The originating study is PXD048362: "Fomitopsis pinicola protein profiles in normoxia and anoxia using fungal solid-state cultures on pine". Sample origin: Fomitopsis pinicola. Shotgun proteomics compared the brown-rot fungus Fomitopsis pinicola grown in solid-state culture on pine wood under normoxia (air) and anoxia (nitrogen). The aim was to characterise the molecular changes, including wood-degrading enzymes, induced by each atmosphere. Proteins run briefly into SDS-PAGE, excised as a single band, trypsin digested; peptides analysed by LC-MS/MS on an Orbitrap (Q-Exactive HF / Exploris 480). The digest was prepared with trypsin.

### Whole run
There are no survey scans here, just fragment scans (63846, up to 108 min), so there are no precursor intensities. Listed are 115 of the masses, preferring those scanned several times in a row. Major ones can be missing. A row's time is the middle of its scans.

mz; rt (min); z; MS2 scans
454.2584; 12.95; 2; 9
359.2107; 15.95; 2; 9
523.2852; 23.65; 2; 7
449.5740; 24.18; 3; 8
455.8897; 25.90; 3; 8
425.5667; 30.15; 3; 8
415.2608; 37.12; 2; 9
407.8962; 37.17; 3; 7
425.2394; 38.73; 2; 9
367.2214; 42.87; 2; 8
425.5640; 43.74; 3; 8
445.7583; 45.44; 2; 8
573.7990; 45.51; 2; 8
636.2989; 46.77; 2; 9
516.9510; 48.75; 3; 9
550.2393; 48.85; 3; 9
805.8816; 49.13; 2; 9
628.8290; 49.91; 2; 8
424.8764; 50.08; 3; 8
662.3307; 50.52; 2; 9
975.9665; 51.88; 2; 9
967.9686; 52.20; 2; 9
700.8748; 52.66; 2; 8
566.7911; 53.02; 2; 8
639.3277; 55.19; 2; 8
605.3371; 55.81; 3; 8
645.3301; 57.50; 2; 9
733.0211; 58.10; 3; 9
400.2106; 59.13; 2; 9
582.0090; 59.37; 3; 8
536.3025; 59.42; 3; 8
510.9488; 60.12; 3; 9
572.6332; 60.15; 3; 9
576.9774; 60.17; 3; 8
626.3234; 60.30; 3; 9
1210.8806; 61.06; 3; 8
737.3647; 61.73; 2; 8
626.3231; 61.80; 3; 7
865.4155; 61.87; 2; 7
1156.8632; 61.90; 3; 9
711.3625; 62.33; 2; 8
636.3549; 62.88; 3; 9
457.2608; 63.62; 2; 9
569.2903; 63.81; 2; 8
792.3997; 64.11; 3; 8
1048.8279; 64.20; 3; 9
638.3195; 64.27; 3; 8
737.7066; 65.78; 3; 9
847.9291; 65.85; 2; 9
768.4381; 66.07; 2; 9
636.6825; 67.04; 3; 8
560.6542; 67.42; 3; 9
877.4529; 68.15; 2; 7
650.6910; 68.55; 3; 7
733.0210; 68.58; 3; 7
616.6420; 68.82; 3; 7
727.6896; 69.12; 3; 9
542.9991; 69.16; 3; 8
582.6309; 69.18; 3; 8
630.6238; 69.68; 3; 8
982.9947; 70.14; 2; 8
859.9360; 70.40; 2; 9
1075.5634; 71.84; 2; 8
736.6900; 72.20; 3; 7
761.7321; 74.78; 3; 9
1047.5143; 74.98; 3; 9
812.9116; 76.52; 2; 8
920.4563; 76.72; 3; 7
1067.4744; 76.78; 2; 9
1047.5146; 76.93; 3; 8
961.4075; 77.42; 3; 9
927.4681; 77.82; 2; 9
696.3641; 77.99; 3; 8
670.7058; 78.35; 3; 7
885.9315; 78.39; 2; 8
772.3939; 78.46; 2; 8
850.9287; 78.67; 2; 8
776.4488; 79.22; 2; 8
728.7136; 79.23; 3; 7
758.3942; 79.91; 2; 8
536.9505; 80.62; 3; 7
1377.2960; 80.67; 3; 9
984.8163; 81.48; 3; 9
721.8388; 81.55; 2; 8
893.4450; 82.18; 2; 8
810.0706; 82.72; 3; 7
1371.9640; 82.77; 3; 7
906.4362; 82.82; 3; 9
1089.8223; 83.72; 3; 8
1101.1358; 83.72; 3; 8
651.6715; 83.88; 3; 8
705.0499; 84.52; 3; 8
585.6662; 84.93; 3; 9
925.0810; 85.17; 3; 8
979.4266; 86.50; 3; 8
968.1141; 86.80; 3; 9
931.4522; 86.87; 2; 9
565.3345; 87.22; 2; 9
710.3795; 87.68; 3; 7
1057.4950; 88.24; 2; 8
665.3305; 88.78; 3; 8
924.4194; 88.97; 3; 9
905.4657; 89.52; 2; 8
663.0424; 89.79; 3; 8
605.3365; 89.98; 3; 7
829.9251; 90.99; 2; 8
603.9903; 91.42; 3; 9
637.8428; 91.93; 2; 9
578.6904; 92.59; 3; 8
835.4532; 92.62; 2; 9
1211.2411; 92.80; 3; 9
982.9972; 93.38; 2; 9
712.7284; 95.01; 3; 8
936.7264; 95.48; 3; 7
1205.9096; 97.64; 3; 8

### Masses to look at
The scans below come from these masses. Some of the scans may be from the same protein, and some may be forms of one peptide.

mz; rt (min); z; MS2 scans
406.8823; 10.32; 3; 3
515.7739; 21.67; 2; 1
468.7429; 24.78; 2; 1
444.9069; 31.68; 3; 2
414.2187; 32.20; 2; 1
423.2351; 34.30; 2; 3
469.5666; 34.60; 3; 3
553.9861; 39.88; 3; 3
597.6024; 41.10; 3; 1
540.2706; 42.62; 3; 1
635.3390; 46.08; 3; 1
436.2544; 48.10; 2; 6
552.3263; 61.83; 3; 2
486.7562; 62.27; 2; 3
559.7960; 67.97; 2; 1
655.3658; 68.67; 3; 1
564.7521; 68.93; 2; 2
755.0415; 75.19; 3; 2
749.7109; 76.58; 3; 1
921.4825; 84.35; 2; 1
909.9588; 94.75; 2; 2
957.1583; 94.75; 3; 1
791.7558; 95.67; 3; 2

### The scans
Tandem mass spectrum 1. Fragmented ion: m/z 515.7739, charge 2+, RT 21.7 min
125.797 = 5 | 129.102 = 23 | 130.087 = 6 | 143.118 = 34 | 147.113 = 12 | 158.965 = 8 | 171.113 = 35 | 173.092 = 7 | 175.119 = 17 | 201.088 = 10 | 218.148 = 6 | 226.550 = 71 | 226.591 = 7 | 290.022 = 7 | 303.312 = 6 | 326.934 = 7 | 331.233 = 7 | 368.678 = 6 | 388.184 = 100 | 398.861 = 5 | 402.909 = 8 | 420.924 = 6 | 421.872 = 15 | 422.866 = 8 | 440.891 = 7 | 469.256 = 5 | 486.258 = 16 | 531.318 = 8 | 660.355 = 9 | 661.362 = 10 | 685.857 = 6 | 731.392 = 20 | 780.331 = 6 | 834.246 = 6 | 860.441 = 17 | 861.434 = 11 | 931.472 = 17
Proposed sequence: VAEAEAELAK 99%
Fragment annotation:
m/z 147.11: y1
m/z 218.15: y2
m/z 331.23: y3
m/z 531.32: y5
m/z 660.36: y6
m/z 731.39: y7
m/z 860.44: y8
m/z 931.47: y9
m/z 171.11: b2
m/z 129.10: y1-H2O
m/z 130.09: y1-NH3
m/z 143.12: a2

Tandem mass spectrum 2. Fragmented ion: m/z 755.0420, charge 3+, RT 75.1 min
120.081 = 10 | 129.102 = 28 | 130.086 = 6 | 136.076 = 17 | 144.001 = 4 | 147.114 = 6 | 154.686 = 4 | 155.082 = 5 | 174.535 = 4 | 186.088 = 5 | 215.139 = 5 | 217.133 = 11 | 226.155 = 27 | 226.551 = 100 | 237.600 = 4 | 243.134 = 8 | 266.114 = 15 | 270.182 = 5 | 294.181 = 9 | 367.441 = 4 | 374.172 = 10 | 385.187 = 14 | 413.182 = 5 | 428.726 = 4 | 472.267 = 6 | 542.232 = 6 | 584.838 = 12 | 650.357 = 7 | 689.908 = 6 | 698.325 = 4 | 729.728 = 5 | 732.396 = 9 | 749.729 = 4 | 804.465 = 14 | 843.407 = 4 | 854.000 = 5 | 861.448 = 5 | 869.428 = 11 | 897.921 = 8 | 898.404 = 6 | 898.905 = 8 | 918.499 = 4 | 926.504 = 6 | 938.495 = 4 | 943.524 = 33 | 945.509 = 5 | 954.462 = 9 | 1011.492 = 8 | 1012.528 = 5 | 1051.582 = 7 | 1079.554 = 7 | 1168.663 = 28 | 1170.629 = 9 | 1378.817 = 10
Proposed sequence: ELILADRDM(ox)VETESDEILR 90%
Fragment annotation:
m/z 732.40: y6
m/z 861.45: y7
m/z 897.92: y15^2
m/z 954.46: y16^2
m/z 243.13: b2
m/z 926.50: b8
m/z 215.14: a2

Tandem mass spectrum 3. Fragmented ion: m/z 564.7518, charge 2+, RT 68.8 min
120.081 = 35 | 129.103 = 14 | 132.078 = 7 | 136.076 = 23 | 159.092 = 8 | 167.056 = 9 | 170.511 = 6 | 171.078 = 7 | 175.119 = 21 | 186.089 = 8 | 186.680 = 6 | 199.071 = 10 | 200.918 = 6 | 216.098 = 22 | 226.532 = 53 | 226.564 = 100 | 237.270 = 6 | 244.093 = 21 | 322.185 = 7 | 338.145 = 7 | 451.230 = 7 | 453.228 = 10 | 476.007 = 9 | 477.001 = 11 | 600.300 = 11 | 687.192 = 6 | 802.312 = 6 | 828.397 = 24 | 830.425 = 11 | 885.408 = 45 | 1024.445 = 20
Proposed sequence: NEGPMFMFR 99%
Fragment annotation:
m/z 175.12: y1
m/z 322.19: y2
m/z 453.23: y3
m/z 600.30: y4
m/z 828.40: y6
m/z 885.41: y7
m/z 244.09: b2
m/z 216.10: a2
m/z 120.08: imm(F)

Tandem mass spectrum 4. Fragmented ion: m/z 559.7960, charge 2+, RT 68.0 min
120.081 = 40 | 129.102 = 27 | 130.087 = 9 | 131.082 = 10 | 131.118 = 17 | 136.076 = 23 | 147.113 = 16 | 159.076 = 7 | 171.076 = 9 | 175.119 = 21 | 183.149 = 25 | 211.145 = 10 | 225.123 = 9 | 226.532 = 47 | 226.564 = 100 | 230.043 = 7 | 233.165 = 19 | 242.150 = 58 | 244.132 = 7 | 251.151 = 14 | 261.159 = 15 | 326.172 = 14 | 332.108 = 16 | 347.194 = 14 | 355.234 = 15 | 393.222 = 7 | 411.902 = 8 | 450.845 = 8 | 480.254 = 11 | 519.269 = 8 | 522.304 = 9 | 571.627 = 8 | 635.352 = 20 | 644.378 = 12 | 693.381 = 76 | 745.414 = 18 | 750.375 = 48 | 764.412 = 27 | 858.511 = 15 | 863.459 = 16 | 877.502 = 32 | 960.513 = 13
Proposed sequence: ASPLDIEAFR 99%
Fragment annotation:
m/z 175.12: y1
m/z 393.22: y3
m/z 635.35: y5
m/z 750.38: y6
m/z 863.46: y7
m/z 960.51: y8
m/z 159.08: b2
m/z 131.08: a2
m/z 326.17: int PLD
m/z 120.08: imm(F)

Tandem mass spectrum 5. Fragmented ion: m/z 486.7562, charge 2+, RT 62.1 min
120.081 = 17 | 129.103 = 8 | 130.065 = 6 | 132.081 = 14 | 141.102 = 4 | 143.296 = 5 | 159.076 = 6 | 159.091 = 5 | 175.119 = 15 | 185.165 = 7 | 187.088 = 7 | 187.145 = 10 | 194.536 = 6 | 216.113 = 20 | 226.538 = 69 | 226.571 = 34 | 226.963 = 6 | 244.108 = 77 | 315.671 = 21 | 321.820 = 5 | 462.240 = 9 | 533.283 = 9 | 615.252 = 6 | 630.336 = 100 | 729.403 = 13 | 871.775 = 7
Proposed sequence: GWVPAWTR 99%
Fragment annotation:
m/z 175.12: y1
m/z 533.28: y4
m/z 630.34: y5
m/z 315.67: y5^2
m/z 729.40: y6
m/z 244.11: b2
m/z 216.11: a2
m/z 159.09: imm(W)

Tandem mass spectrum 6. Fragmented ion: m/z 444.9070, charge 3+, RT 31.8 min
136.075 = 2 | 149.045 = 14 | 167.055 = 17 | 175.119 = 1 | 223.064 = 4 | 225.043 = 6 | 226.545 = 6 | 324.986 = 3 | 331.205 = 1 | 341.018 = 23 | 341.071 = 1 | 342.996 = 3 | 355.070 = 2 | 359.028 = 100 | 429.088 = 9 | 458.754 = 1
Proposed sequence: VYGPHASVLYAR 60%
Fragment annotation:
m/z 175.12: y1
m/z 458.75: y8^2
m/z 136.08: imm(Y)

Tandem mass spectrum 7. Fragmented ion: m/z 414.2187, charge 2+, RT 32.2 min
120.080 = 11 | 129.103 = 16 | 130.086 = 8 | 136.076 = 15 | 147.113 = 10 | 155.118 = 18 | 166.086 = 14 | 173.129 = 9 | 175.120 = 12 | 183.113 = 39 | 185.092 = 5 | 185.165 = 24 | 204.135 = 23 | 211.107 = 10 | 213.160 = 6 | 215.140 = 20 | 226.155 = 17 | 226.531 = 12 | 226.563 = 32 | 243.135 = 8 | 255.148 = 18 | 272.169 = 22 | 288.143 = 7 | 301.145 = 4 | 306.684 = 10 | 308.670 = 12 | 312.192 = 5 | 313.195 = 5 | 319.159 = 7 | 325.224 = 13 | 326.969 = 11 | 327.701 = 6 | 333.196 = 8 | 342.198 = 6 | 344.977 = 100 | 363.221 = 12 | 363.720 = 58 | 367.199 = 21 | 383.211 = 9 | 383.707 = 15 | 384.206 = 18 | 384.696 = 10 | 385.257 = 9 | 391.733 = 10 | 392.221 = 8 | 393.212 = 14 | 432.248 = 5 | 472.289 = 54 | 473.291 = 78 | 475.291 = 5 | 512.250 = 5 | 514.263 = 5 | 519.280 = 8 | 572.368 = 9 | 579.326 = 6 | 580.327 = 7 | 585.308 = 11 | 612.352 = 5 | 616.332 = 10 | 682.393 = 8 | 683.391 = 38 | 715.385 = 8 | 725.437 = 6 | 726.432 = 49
Proposed sequence: LEAFYGK 90%
Fragment annotation:
m/z 147.11: y1
m/z 204.14: y2
m/z 367.20: y3
m/z 514.26: y4
m/z 585.31: y5
m/z 243.14: b2
m/z 129.10: y1-H2O
m/z 130.09: y1-NH3
m/z 215.14: a2
m/z 120.08: imm(F)
m/z 136.08: imm(Y)

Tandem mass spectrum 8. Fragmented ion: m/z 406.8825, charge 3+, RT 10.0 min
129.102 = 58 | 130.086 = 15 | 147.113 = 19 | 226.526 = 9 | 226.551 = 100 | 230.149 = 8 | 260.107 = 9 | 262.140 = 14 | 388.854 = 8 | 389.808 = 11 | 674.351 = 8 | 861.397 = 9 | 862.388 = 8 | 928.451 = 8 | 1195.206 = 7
Proposed sequence: KTKPSTAQDDK 90%
Fragment annotation:
m/z 147.11: y1
m/z 262.14: y2
m/z 861.40: y8
m/z 230.15: b2
m/z 129.10: y1-H2O
m/z 130.09: y1-NH3

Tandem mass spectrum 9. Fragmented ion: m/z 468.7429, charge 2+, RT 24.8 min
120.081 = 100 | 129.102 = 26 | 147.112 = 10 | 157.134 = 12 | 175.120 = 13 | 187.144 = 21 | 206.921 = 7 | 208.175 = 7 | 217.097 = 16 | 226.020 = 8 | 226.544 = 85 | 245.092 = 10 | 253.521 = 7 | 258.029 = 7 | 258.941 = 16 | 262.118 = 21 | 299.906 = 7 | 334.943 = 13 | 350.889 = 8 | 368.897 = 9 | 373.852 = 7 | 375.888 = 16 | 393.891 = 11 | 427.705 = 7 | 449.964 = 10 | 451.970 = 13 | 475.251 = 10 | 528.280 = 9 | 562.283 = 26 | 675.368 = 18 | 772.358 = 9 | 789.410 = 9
Proposed sequence: FNISAQEK 99%
Fragment annotation:
m/z 147.11: y1
m/z 475.25: y4
m/z 562.28: y5
m/z 675.37: y6
m/z 789.41: y7
m/z 262.12: b2
m/z 129.10: y1-H2O
m/z 245.09: b2-NH3
m/z 772.36: b7-H2O
m/z 120.08: imm(F)

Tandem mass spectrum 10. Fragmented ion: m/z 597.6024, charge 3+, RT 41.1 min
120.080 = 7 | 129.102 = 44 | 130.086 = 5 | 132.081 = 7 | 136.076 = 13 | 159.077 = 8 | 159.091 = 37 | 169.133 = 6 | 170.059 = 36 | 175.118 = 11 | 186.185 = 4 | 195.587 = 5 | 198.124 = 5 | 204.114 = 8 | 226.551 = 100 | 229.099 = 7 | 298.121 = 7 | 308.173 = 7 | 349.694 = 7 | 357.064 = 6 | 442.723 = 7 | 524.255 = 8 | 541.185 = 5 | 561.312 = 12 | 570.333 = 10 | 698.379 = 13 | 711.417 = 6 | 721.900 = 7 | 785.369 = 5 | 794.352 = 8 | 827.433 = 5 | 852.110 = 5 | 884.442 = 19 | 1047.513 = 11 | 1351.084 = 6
Proposed sequence: WQEGNEYGEHC(cam)LLR 40%
Fragment annotation:
m/z 175.12: y1
m/z 561.31: y4
m/z 698.38: y5
m/z 349.69: y5^2
m/z 827.43: y6
m/z 884.44: y7
m/z 442.72: y7^2
m/z 1047.51: y8
m/z 524.26: y8^2
m/z 794.35: y13-NH3^2
m/z 298.12: b2-NH3
m/z 136.08: imm(Y)
m/z 159.09: imm(W)

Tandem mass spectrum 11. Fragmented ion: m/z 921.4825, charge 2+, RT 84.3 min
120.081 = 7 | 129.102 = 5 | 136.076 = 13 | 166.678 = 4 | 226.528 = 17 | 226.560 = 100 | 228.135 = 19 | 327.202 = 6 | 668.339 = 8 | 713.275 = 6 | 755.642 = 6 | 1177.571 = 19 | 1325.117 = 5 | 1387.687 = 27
Proposed sequence: LNVQPIPGVEEVNMFR 90%
Fragment annotation:
m/z 1177.57: y10
m/z 1387.69: y12
m/z 228.14: b2
m/z 327.20: b3
m/z 120.08: imm(F)

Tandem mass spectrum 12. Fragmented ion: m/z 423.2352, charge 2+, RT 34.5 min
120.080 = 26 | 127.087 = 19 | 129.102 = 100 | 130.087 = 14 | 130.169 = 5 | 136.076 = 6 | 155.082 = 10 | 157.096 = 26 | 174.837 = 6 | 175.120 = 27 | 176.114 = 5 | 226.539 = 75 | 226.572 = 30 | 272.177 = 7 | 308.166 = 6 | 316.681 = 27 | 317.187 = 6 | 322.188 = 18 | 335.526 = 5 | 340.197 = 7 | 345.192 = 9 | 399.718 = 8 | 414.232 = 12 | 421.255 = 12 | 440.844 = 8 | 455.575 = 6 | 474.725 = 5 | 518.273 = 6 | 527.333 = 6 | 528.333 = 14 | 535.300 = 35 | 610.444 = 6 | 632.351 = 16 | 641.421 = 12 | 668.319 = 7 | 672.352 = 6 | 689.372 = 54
Proposed sequence: GVGPNVFR 99%
Fragment annotation:
m/z 175.12: y1
m/z 322.19: y2
m/z 421.26: y3
m/z 535.30: y4
m/z 632.35: y5
m/z 316.68: y5^2
m/z 689.37: y6
m/z 345.19: y6^2
m/z 157.10: b2
m/z 518.27: y4-NH3
m/z 308.17: y5-NH3^2
m/z 672.35: y6-NH3
m/z 129.10: a2
m/z 414.23: precursor-H2O^2
m/z 127.09: int GP-CO
m/z 155.08: int GP
m/z 120.08: imm(F)

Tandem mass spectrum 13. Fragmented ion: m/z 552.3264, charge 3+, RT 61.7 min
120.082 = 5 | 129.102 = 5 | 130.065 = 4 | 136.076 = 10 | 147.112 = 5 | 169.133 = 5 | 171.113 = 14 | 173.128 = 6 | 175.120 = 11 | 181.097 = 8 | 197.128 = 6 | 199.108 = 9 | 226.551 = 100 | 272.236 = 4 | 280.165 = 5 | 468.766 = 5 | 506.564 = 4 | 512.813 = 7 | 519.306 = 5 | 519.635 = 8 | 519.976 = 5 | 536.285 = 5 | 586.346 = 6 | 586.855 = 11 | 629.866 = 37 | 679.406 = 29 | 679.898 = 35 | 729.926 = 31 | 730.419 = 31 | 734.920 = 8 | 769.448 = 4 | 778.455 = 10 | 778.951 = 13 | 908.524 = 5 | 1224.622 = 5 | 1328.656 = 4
Proposed sequence: VPTVSFVVVGERPIR 99%
Fragment annotation:
m/z 175.12: y1
m/z 512.81: y9^2
m/z 586.35: y10^2
m/z 629.87: y11^2
m/z 679.41: y12^2
m/z 729.93: y13^2
m/z 778.46: y14^2
m/z 519.31: y14^3
m/z 197.13: b2
m/z 730.42: b7
m/z 908.52: y8-NH3
m/z 769.45: y14-H2O^2
m/z 280.17: b3-H2O
m/z 169.13: a2
m/z 171.11: int PT-CO
m/z 181.10: int PT-H2O
m/z 199.11: int PT
m/z 120.08: imm(F)
m/z 778.95: y14^2 isotope

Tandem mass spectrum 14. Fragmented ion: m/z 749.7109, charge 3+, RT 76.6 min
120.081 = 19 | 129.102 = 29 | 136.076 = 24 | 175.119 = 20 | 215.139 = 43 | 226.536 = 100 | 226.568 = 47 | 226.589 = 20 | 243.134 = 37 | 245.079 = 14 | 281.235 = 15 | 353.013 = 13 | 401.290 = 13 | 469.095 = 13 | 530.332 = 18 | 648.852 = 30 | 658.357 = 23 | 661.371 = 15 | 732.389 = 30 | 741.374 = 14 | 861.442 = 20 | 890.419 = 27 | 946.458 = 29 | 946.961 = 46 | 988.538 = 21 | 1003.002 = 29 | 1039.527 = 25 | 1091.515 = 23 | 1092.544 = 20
Relative to scan 2, the neutral mass is about 15.99 Da lighter. The peaks in common include scan 2's b2, y6 and y7. Shifted by that mass, divided by the ion's charge: scan 2's y16^2 to 946.46.
Proposed sequence: ELILADRDMVETESDEILR 90%
Fragment annotation:
m/z 175.12: y1
m/z 401.29: y3
m/z 530.33: y4
m/z 732.39: y6
m/z 861.44: y7
m/z 1091.52: y9
m/z 946.46: y16^2
m/z 1003.00: y17^2
m/z 243.13: b2
m/z 1039.53: b9-H2O
m/z 215.14: a2
m/z 946.96: y16^2 isotope

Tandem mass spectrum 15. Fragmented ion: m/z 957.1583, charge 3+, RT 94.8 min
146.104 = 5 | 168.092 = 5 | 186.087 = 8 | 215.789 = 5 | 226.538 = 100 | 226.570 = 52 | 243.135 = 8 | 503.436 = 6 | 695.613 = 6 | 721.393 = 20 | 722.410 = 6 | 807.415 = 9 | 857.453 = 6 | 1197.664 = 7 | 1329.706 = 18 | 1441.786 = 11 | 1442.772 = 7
Proposed sequence: NADTEDVSLLVVGDPFGATTHTDIIIR 60%
Fragment annotation:
m/z 1197.66: y11
m/z 1441.79: y13
m/z 721.39: y13^2
m/z 807.42: y15^2
m/z 186.09: b2

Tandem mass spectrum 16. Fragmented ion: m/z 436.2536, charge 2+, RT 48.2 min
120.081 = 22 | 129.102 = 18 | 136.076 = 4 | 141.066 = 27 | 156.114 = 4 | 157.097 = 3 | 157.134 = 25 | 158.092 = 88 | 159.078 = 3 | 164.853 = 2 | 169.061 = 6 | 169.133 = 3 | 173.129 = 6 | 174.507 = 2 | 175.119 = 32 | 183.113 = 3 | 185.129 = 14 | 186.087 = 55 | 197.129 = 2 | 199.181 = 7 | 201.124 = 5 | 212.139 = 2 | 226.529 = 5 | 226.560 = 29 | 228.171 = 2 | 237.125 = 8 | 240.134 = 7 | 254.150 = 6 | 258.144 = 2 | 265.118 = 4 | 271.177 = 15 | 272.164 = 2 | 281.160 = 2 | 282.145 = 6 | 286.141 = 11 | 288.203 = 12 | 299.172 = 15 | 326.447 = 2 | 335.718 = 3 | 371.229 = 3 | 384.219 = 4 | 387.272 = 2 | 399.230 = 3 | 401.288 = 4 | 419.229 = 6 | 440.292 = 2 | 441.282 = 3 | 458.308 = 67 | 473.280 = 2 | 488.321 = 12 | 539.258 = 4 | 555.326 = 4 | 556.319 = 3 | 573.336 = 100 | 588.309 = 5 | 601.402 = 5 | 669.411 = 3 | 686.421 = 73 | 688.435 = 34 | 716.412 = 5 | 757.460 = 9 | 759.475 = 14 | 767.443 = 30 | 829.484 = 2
Proposed sequence: NAIDGLIR 99%
Fragment annotation:
m/z 175.12: y1
m/z 288.20: y2
m/z 401.29: y3
m/z 458.31: y4
m/z 573.34: y5
m/z 686.42: y6
m/z 757.46: y7
m/z 186.09: b2
m/z 299.17: b3
m/z 441.28: y4-NH3
m/z 555.33: y5-H2O
m/z 169.06: b2-NH3
m/z 281.16: b3-H2O
m/z 282.15: b3-NH3
m/z 158.09: a2
m/z 271.18: a3
m/z 286.14: int IDG
Apparently also in the isolation window: LASLTVLR (2+), giving b2 185.13, y3 387.27, y4 488.32, y5 601.40, y6 688.44, y7 759.48

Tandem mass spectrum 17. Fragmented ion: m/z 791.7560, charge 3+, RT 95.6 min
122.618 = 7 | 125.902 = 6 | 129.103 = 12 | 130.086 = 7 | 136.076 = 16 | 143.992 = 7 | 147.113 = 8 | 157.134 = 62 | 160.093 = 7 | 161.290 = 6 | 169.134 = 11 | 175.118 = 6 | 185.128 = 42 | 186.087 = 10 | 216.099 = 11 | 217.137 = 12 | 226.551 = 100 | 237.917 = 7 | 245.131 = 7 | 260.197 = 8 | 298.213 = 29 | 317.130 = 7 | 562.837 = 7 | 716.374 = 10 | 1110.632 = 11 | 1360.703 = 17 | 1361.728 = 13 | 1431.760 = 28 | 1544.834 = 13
Proposed sequence: AILMNASQLASYDFFKAELLK 90%
Fragment annotation:
m/z 147.11: y1
m/z 260.20: y2
m/z 1110.63: y9
m/z 1360.70: y11
m/z 1431.76: y12
m/z 716.37: y12^2
m/z 1544.83: y13
m/z 185.13: b2
m/z 298.21: b3
m/z 129.10: y1-H2O
m/z 130.09: y1-NH3
m/z 157.13: a2
m/z 186.09: int NA
m/z 216.10: int SQ
m/z 217.14: int LM-CO
m/z 245.13: int LM
m/z 317.13: int MNA
m/z 136.08: imm(Y)

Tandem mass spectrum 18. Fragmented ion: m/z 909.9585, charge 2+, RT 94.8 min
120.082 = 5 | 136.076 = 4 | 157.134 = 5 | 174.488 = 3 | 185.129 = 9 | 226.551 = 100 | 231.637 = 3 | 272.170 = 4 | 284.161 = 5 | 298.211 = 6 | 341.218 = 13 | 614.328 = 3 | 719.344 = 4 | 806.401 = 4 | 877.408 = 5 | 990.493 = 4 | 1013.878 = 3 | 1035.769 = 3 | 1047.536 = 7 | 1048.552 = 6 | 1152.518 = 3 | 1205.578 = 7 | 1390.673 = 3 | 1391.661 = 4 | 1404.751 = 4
Compared with scan 17, this peptide measures about 554.34 Da lighter. Shared peaks include scan 17's b2 and b3. Moved by the same mass: that scan's y12 to 877.41 (y7 here), y13 to 990.49 (y8 here).
Proposed sequence: AILMNASQLASYDFFK 90%
Fragment annotation:
m/z 719.34: y5
m/z 877.41: y7
m/z 990.49: y8
m/z 1205.58: y10
m/z 1390.67: y12
m/z 185.13: b2
m/z 298.21: b3
m/z 614.33: b6
m/z 157.13: a2
m/z 120.08: imm(F)
m/z 136.08: imm(Y)

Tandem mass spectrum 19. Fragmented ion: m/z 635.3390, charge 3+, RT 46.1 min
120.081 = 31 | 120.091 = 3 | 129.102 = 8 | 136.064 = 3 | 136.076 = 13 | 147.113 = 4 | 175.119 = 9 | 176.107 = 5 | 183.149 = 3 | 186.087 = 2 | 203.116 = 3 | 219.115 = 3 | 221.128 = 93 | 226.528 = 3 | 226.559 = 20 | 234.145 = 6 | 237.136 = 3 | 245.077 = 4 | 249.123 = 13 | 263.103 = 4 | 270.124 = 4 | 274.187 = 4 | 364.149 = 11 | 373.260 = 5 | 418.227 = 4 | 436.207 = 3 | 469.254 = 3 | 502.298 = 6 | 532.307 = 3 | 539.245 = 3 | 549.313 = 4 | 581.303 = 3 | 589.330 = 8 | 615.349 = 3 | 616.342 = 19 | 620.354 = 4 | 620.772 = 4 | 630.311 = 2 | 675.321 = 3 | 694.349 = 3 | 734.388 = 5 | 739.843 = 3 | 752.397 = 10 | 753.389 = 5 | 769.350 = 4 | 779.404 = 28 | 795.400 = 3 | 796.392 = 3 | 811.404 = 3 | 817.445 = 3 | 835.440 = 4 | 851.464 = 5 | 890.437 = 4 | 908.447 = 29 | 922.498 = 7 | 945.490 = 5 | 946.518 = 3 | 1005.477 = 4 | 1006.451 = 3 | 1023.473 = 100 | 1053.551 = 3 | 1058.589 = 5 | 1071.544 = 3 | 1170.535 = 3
Proposed sequence: VHAAVAANTFAVYGTGQVK 99%
Fragment annotation:
m/z 147.11: y1
m/z 532.31: y5
m/z 589.33: y6
m/z 752.40: y7
m/z 851.46: y8
m/z 922.50: y9
m/z 237.14: b2
m/z 549.31: b6
m/z 620.35: b7
m/z 734.39: b8
m/z 835.44: b9
m/z 418.23: b9^2
m/z 1053.55: b11
m/z 129.10: y1-H2O
m/z 817.45: b9-H2O
m/z 120.08: imm(F)
m/z 136.08: imm(Y)
Apparently also in the isolation window: TFDEYNEVVR (2+), giving y1 175.12, b2 249.12, y2 274.19, b3 364.15, y4 502.30, y5 616.34, y6 779.40, y7 908.45, y8 1023.47

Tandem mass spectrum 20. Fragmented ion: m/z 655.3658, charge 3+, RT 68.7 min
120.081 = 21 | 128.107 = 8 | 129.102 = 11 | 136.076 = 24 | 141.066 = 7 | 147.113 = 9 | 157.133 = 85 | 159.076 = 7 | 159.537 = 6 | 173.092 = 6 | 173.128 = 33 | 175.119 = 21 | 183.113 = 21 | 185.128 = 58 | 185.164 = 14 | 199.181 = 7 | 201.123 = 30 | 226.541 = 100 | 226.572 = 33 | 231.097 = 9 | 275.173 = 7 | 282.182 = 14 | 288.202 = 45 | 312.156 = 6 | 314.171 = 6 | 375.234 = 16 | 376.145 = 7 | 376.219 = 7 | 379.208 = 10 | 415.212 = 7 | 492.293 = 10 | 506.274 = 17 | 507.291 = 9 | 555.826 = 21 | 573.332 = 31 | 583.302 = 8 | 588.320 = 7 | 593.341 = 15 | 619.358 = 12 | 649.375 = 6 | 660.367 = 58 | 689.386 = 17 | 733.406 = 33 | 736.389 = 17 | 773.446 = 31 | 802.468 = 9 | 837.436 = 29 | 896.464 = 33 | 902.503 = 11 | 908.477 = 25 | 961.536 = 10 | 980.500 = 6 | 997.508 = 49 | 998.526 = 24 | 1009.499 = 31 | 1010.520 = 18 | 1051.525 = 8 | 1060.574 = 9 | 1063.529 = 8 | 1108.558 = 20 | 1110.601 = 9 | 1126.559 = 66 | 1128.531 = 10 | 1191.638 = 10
Proposed sequence: IQHLTPTLGTEISGIDLR 99%
Fragment annotation:
m/z 175.12: y1
m/z 288.20: y2
m/z 573.33: y5
m/z 660.37: y6
m/z 773.45: y7
m/z 902.50: y8
m/z 1060.57: y10
m/z 379.21: b3
m/z 492.29: b4
m/z 593.34: b5
m/z 961.54: b9
m/z 1191.64: b11
Apparently also in the isolation window: AIETYNLMSLR (2+), giving b2 185.13, b3 314.17, y3 375.23, y4 506.27, y5 619.36, y6 733.41, y7 896.46, y8 997.51, y9 1126.56

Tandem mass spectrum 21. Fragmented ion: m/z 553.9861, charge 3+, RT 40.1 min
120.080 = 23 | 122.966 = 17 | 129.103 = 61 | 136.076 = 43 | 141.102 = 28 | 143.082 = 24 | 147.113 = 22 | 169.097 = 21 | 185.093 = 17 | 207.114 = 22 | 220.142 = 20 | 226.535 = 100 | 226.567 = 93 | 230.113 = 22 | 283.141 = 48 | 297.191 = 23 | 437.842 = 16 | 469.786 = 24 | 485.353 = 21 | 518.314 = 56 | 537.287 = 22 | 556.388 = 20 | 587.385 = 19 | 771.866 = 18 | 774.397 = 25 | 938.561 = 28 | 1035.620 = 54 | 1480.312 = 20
Proposed sequence: AASLPANPPADVAPLKK 90%
Fragment annotation:
m/z 147.11: y1
m/z 485.35: y4
m/z 556.39: y5
m/z 938.56: y9
m/z 469.79: y9^2
m/z 1035.62: y10
m/z 518.31: y10^2
m/z 143.08: b2
m/z 230.11: b3
m/z 129.10: y1-H2O
m/z 283.14: int PAN

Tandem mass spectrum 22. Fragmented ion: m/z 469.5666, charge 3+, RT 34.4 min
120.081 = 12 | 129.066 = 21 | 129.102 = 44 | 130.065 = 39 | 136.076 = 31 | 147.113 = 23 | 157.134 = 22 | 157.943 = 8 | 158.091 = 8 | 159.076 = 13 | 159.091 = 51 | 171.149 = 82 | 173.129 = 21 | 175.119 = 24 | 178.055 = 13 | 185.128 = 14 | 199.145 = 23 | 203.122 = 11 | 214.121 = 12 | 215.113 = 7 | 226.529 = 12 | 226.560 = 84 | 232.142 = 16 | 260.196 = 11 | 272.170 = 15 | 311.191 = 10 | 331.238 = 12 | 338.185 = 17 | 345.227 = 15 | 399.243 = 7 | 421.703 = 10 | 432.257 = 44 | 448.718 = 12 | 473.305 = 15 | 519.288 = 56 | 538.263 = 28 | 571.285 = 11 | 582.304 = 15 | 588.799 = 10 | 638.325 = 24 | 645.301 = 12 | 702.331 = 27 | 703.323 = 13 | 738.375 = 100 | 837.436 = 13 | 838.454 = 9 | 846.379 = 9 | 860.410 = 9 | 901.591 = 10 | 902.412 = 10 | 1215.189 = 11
Proposed sequence: MVREEGWSSLGR 99%
Fragment annotation:
m/z 175.12: y1
m/z 232.14: y2
m/z 345.23: y3
m/z 432.26: y4
m/z 519.29: y5
m/z 588.80: y10^2
m/z 638.33: y11^2
m/z 645.30: b5
m/z 702.33: b6
m/z 158.09: y1-NH3
m/z 215.11: y2-NH3
m/z 203.12: a2
m/z 159.09: imm(W)

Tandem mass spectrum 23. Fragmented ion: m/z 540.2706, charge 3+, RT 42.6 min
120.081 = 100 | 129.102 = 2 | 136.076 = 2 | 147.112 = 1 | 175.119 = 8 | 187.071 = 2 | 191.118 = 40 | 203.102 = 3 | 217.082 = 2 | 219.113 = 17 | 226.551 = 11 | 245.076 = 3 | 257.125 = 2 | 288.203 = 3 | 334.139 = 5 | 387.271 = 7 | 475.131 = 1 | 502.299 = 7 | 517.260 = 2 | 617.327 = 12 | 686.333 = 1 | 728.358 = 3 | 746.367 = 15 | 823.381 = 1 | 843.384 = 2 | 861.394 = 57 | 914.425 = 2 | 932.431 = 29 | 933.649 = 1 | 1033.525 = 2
Proposed sequence: TEAANVPIHSFGYGR 65%
Fragment annotation:
m/z 175.12: y1
m/z 686.33: y6
m/z 823.38: y7
m/z 1033.53: y9
m/z 517.26: y9^2
m/z 203.10: a2
m/z 257.13: int AAN
m/z 120.08: imm(F)
m/z 136.08: imm(Y)
Apparently also in the isolation window: FADEDDVLR (2+), giving b2 219.11, y2 288.20, b3 334.14, y3 387.27, y4 502.30, y5 617.33, y6 746.37, y7 861.39, y8 932.43

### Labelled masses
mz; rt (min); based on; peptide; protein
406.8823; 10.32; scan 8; KTKPSTAQDDK; Nascent polypeptide-associated complex subunit beta (S8E661)
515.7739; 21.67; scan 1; VAEAEAELAK; N1221-domain-containing protein (S8G012)
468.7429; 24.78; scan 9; FNISAQEK; N1221-domain-containing protein (S8G012)
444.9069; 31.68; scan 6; VYGPHASVLYAR (uncertain); Aminotransferase class V domain-containing protein (S8FB42), if the peptide is right
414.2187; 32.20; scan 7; LEAFYGK; diphthine methyl ester synthase (S8FW14)
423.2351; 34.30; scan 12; GVGPNVFR; Mitochondrial carrier (S8DV41)
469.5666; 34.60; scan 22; MVREEGWSSLGR; Mitochondrial carrier (S8DV41)
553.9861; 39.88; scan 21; AASLPANPPADVAPLKK; Mitochondrial carrier (S8DV41)
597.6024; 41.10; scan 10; WQEGNEYGEHC(cam)LLR (only a guess); -
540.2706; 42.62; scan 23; TEAANVPIHSFGYGR (uncertain); VWFA domain-containing protein (S8E8S9), if the peptide is right
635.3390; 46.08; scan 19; VHAAVAANTFAVYGTGQVK; Nascent polypeptide-associated complex subunit beta (S8E661)
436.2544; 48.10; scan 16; NAIDGLIR; Mitochondrial carrier (S8DV41)
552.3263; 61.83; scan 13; VPTVSFVVVGERPIR; Aminotransferase class V domain-containing protein (S8FB42)
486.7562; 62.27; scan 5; GWVPAWTR; Mitochondrial carrier (S8DV41)
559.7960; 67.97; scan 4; ASPLDIEAFR; N1221-domain-containing protein (S8G012)
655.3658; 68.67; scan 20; IQHLTPTLGTEISGIDLR; TauD/TfdA-like domain-containing protein (S8FU14)
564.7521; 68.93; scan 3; NEGPMFMFR; Mitochondrial carrier (S8DV41)
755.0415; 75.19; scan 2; ELILADRDM(ox)VETESDEILR; diphthine methyl ester synthase (S8FW14)
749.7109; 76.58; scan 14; ELILADRDMVETESDEILR; diphthine methyl ester synthase (S8FW14)
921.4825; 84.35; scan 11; LNVQPIPGVEEVNMFR; Nascent polypeptide-associated complex subunit beta (S8E661)
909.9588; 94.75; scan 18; AILMNASQLASYDFFK; Mitochondrial carrier (S8DV41)
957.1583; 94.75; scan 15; NADTEDVSLLVVGDPFGATTHTDIIIR (uncertain); diphthine methyl ester synthase (S8FW14), if the peptide is right
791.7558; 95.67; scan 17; AILMNASQLASYDFFKAELLK; Mitochondrial carrier (S8DV41)

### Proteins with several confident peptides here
- Scans 1, 4 and 9: 3 peptides of N1221-domain-containing protein (FOMPIDRAFT_1022279, S8G012, Fomitopsis schrenkii). These scans cover residues 176-183, 292-301 and 503-512 of its 1073 residues.
- Scans 2, 7 and 14: 2 peptides of diphthine methyl ester synthase (FOMPIDRAFT_1118258, S8FW14, Fomitopsis schrenkii). These scans cover residues 45-70 of its 292 residues. Scan 15 may belong here too.
- Scans 3, 5, 12, 16, 17, 18, 21 and 22: 8 peptides of Mitochondrial carrier (FOMPIDRAFT_1133094, S8DV41, Fomitopsis schrenkii). These scans cover residues 8-24, 159-207 and 264-280 of its 308 residues.
- Scans 8, 11 and 19: 3 peptides of Nascent polypeptide-associated complex subunit beta (FOMPIDRAFT_1162894, S8E661, Fomitopsis schrenkii). These scans cover residues 31-41, 50-65 and 78-96 of its 170 residues.